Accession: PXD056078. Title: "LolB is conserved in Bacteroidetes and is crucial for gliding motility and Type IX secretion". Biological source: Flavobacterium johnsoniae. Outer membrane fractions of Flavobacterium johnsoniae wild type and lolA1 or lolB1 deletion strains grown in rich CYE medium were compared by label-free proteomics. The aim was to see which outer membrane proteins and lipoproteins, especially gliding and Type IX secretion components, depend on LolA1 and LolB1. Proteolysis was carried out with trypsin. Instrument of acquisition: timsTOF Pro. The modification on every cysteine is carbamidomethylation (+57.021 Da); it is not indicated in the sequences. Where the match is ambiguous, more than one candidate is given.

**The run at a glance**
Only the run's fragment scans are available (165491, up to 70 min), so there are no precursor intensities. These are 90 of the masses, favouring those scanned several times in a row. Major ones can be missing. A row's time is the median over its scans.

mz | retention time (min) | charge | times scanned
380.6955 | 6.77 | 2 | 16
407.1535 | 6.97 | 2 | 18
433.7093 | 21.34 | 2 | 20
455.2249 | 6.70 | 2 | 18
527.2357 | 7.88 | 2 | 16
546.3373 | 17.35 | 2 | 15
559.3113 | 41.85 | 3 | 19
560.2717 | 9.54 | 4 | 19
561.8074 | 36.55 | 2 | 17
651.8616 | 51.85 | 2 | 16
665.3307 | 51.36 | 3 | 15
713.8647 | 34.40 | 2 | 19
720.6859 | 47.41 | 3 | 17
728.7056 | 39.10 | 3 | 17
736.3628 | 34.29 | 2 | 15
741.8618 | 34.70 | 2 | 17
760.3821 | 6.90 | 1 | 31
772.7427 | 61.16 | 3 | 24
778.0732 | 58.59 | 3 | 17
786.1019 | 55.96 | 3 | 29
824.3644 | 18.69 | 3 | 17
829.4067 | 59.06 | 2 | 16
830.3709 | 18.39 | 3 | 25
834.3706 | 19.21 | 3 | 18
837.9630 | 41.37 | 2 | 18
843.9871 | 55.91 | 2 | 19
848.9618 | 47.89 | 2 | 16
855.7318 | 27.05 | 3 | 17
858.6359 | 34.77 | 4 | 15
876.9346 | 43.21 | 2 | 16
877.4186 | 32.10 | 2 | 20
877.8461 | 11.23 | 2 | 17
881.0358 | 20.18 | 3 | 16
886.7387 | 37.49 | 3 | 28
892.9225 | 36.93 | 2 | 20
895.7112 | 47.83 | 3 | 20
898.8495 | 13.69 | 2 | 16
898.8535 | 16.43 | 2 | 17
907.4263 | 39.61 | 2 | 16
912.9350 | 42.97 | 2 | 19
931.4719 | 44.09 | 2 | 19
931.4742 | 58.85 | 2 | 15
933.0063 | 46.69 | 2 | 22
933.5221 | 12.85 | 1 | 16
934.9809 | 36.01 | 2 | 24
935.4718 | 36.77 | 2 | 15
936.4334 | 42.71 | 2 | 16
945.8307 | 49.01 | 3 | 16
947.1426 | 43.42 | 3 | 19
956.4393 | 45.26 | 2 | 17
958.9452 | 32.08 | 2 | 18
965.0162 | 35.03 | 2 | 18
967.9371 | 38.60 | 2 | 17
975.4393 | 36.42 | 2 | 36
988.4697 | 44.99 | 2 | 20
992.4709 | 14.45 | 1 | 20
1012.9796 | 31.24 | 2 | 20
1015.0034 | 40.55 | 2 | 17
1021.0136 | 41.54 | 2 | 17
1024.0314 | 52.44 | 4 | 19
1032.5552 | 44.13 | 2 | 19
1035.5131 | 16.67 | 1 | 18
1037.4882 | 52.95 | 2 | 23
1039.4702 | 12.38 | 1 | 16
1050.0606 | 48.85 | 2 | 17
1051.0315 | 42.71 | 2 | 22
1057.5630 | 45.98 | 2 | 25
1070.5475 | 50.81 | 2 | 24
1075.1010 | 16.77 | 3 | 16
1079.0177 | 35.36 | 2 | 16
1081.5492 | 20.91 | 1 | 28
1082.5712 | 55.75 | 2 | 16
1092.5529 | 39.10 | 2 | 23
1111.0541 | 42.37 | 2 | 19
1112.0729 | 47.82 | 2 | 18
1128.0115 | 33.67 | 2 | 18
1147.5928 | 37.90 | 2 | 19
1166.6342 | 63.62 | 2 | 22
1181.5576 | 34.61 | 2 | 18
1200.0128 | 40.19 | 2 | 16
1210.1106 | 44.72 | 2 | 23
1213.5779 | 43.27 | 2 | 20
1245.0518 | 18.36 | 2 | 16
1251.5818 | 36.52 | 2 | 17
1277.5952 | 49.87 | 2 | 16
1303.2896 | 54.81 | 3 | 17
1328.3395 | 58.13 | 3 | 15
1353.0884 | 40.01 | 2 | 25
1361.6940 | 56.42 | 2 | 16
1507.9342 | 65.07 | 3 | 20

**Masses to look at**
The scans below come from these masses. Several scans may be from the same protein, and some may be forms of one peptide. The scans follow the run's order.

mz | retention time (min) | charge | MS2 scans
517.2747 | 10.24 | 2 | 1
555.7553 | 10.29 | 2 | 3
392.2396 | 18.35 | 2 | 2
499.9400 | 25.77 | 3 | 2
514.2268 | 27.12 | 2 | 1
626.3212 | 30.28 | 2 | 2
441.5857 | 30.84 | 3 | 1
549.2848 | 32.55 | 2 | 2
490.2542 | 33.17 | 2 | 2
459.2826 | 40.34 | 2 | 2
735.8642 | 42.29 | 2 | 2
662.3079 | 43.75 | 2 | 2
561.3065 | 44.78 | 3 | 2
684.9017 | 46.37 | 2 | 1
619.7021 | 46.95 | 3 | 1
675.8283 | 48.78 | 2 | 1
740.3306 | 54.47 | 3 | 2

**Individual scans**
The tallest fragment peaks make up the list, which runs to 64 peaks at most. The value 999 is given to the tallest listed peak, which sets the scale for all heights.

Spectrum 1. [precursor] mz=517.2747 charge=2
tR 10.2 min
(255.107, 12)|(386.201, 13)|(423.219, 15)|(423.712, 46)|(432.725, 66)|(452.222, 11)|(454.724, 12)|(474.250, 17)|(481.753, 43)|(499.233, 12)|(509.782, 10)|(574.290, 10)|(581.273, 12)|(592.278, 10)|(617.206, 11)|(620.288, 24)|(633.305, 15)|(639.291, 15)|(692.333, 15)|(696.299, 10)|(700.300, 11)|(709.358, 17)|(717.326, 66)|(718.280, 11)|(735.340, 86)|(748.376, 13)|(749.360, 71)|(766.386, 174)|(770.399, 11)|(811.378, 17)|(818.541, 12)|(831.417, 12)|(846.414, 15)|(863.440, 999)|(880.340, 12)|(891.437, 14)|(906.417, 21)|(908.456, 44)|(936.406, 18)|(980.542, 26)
Proposed sequence: AVPGYRQDK
Reliability: almost certain, 99%
From: Glucose-6-phosphate 1-dehydrogenase (zwf, A5FAH4)
Marked peaks:
y7-H2O 2+	423.219
y7-NH3 2+	423.712
y8 2+	481.753
y5-NH3	692.333
y5	709.358
y6-H2O	748.376
y6-NH3	749.360
y6	766.386
y7-NH3	846.414
y7	863.440

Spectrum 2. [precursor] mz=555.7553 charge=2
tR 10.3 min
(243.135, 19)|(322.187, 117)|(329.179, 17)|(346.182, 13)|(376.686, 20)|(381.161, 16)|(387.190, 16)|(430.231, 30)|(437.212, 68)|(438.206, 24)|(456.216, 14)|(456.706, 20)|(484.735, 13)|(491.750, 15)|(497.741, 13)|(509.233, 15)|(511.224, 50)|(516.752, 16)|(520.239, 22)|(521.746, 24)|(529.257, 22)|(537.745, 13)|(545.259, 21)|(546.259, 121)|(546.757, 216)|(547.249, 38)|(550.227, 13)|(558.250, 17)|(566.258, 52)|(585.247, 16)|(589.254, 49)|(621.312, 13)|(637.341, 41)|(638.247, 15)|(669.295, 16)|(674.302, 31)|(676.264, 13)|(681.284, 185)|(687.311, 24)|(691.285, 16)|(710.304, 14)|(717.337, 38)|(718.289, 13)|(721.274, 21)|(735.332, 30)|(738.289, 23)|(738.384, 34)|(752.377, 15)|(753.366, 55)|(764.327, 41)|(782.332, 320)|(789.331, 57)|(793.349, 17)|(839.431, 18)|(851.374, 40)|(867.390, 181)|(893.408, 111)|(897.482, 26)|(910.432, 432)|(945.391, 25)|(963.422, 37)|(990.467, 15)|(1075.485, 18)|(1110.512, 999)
Proposed sequence: AEKTDEDFR
Reliability: almost certain, 99%
From: Glucose-6-phosphate 1-dehydrogenase (zwf, A5FAH4)
Marked peaks:
y2	322.187
b3	329.179
b4	430.231
y3	437.212
y8 2+	520.239
b5	545.259
precursor-H2O 2+	546.757
precursor-NH3 2+	547.249
y4	566.258
b6	674.302
y5	681.284
y6-H2O	764.327
y6	782.332
b7	789.331
y7-NH3	893.408
y7	910.432
precursor	1110.512

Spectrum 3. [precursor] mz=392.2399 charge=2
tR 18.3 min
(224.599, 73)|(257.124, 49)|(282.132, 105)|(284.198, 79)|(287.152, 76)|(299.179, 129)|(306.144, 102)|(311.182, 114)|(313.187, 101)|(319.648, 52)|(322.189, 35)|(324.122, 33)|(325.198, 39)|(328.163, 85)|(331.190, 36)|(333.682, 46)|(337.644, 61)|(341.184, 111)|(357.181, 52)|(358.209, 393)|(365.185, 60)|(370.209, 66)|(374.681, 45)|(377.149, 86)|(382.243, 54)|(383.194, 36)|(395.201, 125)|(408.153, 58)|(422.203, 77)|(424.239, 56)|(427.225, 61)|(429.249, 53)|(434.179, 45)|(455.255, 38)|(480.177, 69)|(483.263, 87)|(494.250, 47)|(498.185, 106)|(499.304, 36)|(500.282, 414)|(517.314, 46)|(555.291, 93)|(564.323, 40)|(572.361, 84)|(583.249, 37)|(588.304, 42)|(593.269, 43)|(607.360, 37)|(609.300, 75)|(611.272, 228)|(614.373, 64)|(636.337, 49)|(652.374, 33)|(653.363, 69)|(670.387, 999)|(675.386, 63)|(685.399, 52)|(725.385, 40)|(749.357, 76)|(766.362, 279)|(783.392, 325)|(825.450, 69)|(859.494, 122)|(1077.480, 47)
Proposed sequence: IGLAANPK
Reliability: almost certain, 98%
From: Glucose-6-phosphate 1-dehydrogenase (zwf, A5FAH4)
Marked peaks:
internal AAN	257.124
b3	284.198
internal GLAA	313.187
y3-NH3	341.184
y3	358.209
internal LAAN	370.209
y4	429.249
y5-NH3	483.263
y5	500.282
y7-NH3	653.363
y7	670.387

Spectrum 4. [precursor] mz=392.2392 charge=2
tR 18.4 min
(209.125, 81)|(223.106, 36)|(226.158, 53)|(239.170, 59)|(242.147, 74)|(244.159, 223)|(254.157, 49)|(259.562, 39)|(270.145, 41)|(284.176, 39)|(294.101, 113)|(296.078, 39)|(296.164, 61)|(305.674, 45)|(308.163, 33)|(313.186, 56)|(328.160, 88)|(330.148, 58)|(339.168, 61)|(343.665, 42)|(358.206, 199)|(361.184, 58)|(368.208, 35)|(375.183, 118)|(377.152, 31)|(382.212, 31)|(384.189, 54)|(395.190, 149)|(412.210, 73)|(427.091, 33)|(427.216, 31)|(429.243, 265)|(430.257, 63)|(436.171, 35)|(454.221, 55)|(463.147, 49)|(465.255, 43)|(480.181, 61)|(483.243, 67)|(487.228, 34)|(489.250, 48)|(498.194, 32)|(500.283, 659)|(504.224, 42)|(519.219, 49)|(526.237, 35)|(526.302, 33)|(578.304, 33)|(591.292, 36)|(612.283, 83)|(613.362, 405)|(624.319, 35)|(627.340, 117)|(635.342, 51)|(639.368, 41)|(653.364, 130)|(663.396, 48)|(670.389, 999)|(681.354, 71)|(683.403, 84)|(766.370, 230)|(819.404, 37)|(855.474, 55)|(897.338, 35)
Same precursor as scan 3 and at about the same time. Recurring here: scan 3's y3, y4, y5 and y7.
Proposed sequence: IGLAANPK
Reliability: almost certain, 99%
From: Glucose-6-phosphate 1-dehydrogenase (zwf, A5FAH4)
Marked peaks:
internal GLA	242.147
internal GLAA	313.186
y3	358.206
y4	429.243
y5	500.283
y6	613.362
y7-NH3	653.364
y7	670.389

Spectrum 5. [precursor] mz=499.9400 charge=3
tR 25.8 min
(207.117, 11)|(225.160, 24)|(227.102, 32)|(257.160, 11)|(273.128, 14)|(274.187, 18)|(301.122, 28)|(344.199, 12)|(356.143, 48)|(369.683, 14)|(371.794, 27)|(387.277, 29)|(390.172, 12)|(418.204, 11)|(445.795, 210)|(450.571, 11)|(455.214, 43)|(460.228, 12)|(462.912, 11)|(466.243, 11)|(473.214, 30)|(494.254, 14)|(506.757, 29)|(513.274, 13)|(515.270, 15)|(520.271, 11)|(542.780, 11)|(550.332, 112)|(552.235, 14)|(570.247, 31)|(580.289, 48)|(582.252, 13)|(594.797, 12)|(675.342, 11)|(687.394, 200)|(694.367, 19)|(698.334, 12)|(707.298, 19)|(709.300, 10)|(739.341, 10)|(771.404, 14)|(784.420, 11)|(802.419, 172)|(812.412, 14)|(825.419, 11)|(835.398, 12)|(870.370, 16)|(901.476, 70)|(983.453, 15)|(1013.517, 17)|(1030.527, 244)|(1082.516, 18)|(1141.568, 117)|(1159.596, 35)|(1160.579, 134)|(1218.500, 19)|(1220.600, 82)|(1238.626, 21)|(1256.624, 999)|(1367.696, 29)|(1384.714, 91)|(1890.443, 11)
Proposed sequence: IKPEEVDHYIVR
Reliability: almost certain, 99%
From: Glucose-6-phosphate 1-dehydrogenase (zwf, A5FAH4)
Marked peaks:
b2-NH3	225.160
internal PE	227.102
y2-NH3	257.160
y2	274.187
y5 2+	344.199
internal PEE	356.143
internal PEEV	455.214
y8-H2O 2+	506.757
y4	550.332
y9 2+	580.289
y5	687.394
internal PEEVDH	707.298
y6	802.419
y7	901.476
y8	1030.527
y9-H2O	1141.568
y10-H2O	1238.626
y10	1256.624
y11-NH3	1367.696
y11	1384.714

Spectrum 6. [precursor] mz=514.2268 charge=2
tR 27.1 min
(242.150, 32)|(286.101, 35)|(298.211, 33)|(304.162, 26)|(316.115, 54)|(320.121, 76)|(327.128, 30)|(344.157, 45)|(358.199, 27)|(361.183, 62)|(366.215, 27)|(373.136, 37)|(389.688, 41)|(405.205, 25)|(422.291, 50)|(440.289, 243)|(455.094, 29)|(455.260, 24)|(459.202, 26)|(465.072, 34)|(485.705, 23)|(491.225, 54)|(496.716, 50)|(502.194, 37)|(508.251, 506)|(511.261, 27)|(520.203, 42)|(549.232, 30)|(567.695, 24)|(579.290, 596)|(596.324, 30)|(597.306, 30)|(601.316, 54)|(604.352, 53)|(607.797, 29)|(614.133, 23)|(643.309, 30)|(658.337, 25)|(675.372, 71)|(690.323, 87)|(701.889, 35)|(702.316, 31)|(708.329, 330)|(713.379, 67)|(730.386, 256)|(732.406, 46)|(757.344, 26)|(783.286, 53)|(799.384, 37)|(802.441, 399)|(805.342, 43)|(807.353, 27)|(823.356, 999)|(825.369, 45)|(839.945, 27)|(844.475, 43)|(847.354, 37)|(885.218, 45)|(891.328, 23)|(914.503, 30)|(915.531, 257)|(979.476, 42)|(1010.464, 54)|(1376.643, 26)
Proposed sequence: GFDEAFGER
Reliability: almost certain, 99%
From: Glucose-6-phosphate 1-dehydrogenase (zwf, A5FAH4)
Marked peaks:
y2	304.162
internal DEA	316.115
b3	320.121
y3-NH3	344.157
y3	361.183
y4-NH3	491.225
b5-H2O	502.194
y4	508.251
b5	520.203
y5	579.290
y6-H2O	690.323
y6	708.329
y7-H2O	805.342
y7	823.356
Likely also present: ILAQYPPVK (2+, m/z 514.81): b3 298.211, y4 440.289, y7 802.441, y8 915.531

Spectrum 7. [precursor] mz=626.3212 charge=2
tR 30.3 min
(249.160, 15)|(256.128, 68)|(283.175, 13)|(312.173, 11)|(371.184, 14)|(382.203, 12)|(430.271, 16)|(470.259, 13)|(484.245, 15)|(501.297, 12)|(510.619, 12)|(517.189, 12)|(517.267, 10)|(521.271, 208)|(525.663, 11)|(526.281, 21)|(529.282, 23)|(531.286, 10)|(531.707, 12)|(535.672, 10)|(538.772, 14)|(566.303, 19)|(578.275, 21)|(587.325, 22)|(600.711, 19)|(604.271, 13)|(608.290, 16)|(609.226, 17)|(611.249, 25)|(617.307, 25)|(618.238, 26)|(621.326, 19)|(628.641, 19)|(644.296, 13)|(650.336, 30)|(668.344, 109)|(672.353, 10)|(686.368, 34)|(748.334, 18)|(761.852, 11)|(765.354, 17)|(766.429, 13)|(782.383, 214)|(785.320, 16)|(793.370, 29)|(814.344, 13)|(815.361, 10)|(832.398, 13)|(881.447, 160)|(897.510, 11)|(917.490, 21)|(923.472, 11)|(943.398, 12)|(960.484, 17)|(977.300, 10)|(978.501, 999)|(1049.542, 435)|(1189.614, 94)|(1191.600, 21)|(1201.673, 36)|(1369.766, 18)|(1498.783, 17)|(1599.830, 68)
Proposed sequence: TTAPVNFPNYK
Reliability: almost certain, 99%
From: Glucose-6-phosphate 1-dehydrogenase (zwf, A5FAH4)
Marked peaks:
b3-H2O	256.128
b5	470.259
y4	521.271
precursor-H2O 2+	617.307
y5	668.344
y6-NH3	765.354
y6	782.383
y7	881.447
y8	978.501
y9	1049.542

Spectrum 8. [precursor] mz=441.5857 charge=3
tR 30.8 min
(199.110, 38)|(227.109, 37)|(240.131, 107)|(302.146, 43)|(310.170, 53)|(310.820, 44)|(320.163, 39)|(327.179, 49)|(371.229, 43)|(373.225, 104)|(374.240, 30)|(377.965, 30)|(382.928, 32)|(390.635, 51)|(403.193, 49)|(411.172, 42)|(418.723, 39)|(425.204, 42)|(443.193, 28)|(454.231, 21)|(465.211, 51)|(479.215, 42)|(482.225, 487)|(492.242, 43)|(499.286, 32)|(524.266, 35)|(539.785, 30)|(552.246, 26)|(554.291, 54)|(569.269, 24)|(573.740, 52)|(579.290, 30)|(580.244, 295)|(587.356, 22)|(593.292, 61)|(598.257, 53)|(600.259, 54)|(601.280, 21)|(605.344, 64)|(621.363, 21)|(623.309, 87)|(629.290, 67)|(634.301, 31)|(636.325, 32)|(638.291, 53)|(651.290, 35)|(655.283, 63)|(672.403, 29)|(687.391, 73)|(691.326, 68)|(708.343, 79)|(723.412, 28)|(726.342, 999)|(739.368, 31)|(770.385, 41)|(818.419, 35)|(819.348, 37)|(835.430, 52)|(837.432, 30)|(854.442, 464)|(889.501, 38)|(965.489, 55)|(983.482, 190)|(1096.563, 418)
Proposed sequence: IIIEKPFGYDK
Reliability: almost certain, 99%
From: Glucose-6-phosphate 1-dehydrogenase (zwf, A5FAH4)
Marked peaks:
internal IEK	371.229
internal KPF	373.225
y7-H2O 2+	418.723
y3	425.204
internal PFGY	465.211
y4	482.225
y8 2+	492.242
y9-H2O 2+	539.785
y5	629.290
y6-H2O	708.343
y6	726.342
y7	854.442
y8-H2O	965.489
y8	983.482
y9	1096.563

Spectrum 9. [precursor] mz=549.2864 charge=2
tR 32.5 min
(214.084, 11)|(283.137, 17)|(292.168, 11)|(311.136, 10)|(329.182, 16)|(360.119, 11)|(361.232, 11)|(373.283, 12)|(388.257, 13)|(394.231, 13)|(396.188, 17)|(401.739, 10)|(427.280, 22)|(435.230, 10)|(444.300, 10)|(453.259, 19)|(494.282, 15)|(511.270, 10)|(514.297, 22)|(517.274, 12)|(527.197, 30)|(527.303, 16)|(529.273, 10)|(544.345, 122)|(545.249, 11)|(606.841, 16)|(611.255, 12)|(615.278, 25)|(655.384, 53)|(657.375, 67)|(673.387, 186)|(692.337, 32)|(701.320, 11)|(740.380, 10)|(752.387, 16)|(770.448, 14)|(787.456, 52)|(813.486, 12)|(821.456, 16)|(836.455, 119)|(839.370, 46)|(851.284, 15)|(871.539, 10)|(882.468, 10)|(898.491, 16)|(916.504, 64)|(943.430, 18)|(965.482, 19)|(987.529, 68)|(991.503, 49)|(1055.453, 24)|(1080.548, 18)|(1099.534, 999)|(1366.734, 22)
Proposed sequence: GGFYEGVGALK
Reliability: almost certain, 99%
From: Glucose-6-phosphate 1-dehydrogenase (zwf, A5FAH4)
Marked peaks:
y4	388.257
y6	544.345
b6	611.255
y7-H2O	655.384
y7	673.387
y8	836.455

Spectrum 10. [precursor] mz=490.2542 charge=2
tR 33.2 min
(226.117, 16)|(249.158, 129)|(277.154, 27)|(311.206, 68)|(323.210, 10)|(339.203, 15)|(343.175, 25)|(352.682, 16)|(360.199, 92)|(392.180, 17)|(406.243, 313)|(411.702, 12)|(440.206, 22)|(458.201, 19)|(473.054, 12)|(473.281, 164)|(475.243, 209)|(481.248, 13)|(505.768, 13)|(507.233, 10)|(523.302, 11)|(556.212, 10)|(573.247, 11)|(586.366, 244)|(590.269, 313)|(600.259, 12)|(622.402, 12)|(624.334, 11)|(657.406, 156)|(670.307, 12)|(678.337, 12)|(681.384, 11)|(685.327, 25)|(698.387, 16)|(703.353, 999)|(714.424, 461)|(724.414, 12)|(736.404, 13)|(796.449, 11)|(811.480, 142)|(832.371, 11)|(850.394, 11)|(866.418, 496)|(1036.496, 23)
Proposed sequence: IYLDNWR
Reliability: almost certain, 99%
From: Glucose-6-phosphate 1-dehydrogenase (zwf, A5FAH4)
Marked peaks:
a2	249.158
b2	277.154
y5-H2O 2+	343.175
internal YLD	392.180
y3	475.243
precursor-H2O 2+	481.248
y4-NH3	573.247
y4	590.269
y5	703.353
y6	866.418

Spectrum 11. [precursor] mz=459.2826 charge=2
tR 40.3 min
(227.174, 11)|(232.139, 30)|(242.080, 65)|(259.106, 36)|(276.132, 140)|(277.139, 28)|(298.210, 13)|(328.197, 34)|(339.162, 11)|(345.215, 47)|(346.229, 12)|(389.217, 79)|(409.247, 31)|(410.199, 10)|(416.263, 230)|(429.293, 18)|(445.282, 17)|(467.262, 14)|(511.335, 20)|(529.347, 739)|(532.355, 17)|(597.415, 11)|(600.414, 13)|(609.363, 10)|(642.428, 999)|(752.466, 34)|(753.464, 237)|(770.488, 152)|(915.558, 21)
Proposed sequence: FQIIALGR
Reliability: almost certain, 99%
From: Glucose-6-phosphate 1-dehydrogenase (zwf, A5FAH4)
Marked peaks:
internal II	227.174
y2	232.139
b2-NH3	259.106
b2	276.132
internal IIA	298.210
y3-NH3	328.197
b3	389.217
y4	416.263
y5	529.347
y6	642.428
y7-NH3	753.464
y7	770.488

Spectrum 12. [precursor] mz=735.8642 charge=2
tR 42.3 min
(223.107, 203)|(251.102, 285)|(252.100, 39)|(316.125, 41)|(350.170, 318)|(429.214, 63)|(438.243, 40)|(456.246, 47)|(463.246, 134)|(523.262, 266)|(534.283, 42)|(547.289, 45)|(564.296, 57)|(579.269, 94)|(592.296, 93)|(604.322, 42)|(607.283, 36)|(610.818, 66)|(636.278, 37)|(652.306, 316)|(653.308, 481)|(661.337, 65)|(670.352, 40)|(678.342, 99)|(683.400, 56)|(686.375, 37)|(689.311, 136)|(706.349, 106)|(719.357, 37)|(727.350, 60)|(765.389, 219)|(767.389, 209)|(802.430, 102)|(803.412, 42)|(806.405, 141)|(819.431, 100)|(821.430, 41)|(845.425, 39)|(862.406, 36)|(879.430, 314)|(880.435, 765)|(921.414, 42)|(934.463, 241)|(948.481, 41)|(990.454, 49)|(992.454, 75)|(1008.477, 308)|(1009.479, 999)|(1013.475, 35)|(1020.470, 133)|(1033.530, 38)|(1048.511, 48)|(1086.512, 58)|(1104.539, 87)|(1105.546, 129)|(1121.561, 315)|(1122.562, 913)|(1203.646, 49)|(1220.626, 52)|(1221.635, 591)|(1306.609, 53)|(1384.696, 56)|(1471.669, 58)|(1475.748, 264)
Proposed sequence: SYVLENLENFSR
Reliability: almost certain, 99%
From: Glucose-6-phosphate 1-dehydrogenase (zwf, A5FAH4)
Marked peaks:
a2	223.107
b2	251.102
b3	350.170
internal VLEN	456.246
y4	523.262
b5	592.296
y10 2+	610.818
y5	652.306
a6	678.342
b6-NH3	689.311
b6	706.349
precursor-NH3 2+	727.350
y6	765.389
b7	819.431
y7-NH3	862.406
y7	879.430
b8	948.481
y8-H2O	990.454
y8	1008.477
y9-NH3	1104.539
y9	1121.561
y10	1220.626

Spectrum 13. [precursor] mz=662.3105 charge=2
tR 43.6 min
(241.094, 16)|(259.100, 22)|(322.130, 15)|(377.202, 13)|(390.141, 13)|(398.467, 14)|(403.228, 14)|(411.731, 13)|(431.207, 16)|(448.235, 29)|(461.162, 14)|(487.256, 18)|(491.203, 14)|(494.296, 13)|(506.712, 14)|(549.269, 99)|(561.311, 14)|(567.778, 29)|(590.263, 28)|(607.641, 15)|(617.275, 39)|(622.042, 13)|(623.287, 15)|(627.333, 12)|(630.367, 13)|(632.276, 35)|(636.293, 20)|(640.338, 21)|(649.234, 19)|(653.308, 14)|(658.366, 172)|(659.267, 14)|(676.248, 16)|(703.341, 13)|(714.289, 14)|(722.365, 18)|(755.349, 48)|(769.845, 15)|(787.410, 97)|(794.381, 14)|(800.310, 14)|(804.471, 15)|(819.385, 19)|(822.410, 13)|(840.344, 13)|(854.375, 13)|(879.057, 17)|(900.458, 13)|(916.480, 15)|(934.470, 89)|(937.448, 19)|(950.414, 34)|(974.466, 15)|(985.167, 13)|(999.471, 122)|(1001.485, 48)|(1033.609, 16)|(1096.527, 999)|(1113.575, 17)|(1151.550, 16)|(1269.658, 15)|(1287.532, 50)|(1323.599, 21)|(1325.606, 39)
Proposed sequence: GNSMFEPLWSR
Reliability: almost certain, 99%
From: Glucose-6-phosphate 1-dehydrogenase (zwf, A5FAH4)
Marked peaks:
b3-H2O	241.094
b3	259.100
b4	390.141
y3-NH3	431.207
y3	448.235
internal FEPL	487.256
y4	561.311
y9-H2O 2+	567.778
b6-NH3	649.234
precursor-H2O 2+	653.308
y5	658.366
y6	787.410
y7-H2O	916.480
y7	934.470
precursor	1323.599

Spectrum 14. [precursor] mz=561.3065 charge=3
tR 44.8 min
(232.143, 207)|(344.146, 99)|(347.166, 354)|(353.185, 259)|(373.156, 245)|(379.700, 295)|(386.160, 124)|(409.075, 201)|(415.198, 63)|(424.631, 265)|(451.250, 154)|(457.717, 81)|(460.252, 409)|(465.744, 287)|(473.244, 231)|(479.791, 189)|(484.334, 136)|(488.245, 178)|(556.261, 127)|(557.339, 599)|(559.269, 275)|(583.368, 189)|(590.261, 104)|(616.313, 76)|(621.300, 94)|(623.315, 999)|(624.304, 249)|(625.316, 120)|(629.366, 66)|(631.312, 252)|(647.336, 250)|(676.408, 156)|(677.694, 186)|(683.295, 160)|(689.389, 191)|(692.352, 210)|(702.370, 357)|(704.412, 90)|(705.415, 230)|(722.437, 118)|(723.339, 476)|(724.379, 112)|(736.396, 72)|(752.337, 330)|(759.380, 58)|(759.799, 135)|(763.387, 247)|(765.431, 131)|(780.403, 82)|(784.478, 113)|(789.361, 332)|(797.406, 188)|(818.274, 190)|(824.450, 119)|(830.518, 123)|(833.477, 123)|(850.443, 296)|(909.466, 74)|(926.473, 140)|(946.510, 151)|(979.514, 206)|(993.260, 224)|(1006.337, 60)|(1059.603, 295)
Proposed sequence: KLFPAFQNLYLDGR
Reliability: almost certain, 99%
From: Glucose-6-phosphate 1-dehydrogenase (zwf, A5FAH4)
Marked peaks:
y2	232.143
y3	347.166
y4	460.252
b5	557.339
y5	623.315
y11 2+	647.336
b6	704.412
y6	736.396
y7	850.443
b8	946.510
b9	1059.603

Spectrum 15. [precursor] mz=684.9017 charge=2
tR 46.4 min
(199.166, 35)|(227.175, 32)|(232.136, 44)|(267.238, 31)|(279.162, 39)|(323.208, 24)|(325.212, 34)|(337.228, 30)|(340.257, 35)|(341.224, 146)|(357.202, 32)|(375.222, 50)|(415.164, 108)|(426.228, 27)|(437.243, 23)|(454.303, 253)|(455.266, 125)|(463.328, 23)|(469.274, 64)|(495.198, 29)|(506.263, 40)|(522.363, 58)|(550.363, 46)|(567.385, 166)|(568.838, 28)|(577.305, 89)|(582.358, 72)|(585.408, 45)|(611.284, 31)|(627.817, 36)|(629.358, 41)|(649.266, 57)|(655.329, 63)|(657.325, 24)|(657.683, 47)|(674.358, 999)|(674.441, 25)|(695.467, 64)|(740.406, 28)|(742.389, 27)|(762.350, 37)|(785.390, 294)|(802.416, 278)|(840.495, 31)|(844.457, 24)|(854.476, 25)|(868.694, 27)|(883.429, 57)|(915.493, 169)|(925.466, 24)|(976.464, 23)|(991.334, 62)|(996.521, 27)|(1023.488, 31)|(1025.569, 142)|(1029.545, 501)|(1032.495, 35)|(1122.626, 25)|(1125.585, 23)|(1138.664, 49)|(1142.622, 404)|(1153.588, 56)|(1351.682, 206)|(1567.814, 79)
Proposed sequence: LIINIQPAMDIK
Reliability: almost certain, 99%
From: Glucose-6-phosphate 1-dehydrogenase (zwf, A5FAH4)
Marked peaks:
b2	227.175
b3	340.257
y3	375.222
internal PAMD	415.164
b4	454.303
internal INIQ	469.274
y4	506.263
b5-NH3	550.363
b5	567.385
y5	577.305
y6-NH3	657.325
y6	674.358
y7-NH3	785.390
y7	802.416
y8	915.493
y9	1029.545
y10-NH3	1125.585
y10	1142.622

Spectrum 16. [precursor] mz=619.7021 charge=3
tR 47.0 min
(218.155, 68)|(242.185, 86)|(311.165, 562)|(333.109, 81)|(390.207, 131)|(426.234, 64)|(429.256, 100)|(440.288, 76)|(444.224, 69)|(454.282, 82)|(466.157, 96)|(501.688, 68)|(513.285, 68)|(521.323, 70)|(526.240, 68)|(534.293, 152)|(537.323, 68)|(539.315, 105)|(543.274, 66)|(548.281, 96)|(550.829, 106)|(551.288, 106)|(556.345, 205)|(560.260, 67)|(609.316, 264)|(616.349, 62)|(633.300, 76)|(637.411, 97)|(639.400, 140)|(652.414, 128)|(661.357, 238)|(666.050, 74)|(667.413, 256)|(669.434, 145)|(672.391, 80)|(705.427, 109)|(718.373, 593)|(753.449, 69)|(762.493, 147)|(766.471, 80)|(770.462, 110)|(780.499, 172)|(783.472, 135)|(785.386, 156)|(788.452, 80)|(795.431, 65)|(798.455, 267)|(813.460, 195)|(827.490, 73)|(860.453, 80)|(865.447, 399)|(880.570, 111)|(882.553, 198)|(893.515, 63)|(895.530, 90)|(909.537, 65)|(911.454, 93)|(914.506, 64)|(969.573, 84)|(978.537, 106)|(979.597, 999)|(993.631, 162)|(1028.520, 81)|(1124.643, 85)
Proposed sequence: LKNPTIIVIFGGTGDLAK
Reliability: highly likely, 90%
From: Glucose-6-phosphate 1-dehydrogenase (zwf, A5FAH4)
Marked peaks:
b2	242.185
internal NPTI	426.234
b8 2+	440.288
y7	661.357
b6	667.413
y8	718.373
b7-H2O	762.493
b7	780.499
y9	865.447
y10	978.537
Likely also present: IFPVNLPALQK (2+, m/z 620.38): y5 556.345, y6 669.434, y7 783.472, y9 979.597

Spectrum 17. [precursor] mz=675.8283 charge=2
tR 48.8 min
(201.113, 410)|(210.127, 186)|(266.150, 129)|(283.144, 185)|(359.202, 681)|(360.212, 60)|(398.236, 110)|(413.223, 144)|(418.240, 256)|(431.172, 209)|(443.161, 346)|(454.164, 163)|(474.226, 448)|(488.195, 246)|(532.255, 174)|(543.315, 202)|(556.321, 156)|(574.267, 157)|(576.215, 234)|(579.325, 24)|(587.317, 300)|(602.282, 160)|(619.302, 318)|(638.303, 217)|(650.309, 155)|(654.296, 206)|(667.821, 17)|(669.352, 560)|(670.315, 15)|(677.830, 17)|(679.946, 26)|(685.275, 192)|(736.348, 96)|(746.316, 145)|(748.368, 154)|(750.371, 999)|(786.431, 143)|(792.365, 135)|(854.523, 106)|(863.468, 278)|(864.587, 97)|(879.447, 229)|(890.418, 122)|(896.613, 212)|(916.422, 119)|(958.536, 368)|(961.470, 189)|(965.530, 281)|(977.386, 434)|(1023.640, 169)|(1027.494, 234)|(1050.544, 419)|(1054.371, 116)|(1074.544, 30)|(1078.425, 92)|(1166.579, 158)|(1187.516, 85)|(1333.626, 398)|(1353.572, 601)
Proposed sequence: WDWIYIDPSR
Reliability: almost certain, 99%
From: SAM-dependent methyltransferase (BKM63_22185, A0A1J7CDE5)
Marked peaks:
y3	359.202
y4	474.226
b3	488.195
y9-NH3 2+	574.267
y5	587.317
b5-H2O	746.316
y6	750.371
y7	863.468

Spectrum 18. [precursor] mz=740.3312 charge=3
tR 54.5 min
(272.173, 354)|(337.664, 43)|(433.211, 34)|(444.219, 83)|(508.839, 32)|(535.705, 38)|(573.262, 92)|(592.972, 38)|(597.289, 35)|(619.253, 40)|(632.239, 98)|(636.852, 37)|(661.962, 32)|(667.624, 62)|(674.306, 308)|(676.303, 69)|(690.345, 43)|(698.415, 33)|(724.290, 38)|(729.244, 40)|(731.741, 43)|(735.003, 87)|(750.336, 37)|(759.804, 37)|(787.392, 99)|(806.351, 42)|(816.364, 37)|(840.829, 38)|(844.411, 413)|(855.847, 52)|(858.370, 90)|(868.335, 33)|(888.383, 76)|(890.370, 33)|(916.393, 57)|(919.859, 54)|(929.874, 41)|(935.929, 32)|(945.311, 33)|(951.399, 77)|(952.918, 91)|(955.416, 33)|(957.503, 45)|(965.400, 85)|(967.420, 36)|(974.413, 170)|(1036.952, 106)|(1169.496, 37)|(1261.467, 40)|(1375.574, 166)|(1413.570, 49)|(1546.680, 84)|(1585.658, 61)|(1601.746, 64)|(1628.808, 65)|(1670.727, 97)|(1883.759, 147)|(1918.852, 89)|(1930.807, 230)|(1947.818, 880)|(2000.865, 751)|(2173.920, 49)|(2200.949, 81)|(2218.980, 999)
Proposed sequence: unassigned

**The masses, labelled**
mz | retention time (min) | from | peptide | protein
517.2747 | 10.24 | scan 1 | AVPGYRQDK | zwf
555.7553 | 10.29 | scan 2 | AEKTDEDFR | zwf
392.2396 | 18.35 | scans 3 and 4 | IGLAANPK | zwf
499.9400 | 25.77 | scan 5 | IKPEEVDHYIVR | zwf
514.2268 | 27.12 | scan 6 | GFDEAFGER | zwf
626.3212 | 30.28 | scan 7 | TTAPVNFPNYK | zwf
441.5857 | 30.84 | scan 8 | IIIEKPFGYDK | zwf
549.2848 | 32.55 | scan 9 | GGFYEGVGALK | zwf
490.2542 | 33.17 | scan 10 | IYLDNWR | zwf
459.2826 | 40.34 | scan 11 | FQIIALGR | zwf
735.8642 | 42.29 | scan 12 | SYVLENLENFSR | zwf
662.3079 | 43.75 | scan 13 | GNSMFEPLWSR | zwf
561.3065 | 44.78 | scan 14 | KLFPAFQNLYLDGR | zwf
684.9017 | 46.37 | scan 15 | LIINIQPAMDIK | zwf
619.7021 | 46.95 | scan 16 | LKNPTIIVIFGGTGDLAK | zwf
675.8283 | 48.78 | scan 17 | WDWIYIDPSR | SAM-dependent methyltransferase (A0A1J7CDE5)
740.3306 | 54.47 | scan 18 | unknown | -

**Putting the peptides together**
- Scans 1, 2, 3, 4, 5, 6, 7, 8, 9, 10, 11, 12, 13, 14, 15 and 16: 15 peptides of Glucose-6-phosphate 1-dehydrogenase (zwf, A5FAH4). These scans cover residues 6-23, 25-38, 43-71, 109-117, 141-148, 152-162, 202-212, 232-242, 283-294, 306-314, 330-336, 381-392 and 463-473 of its 509 residues.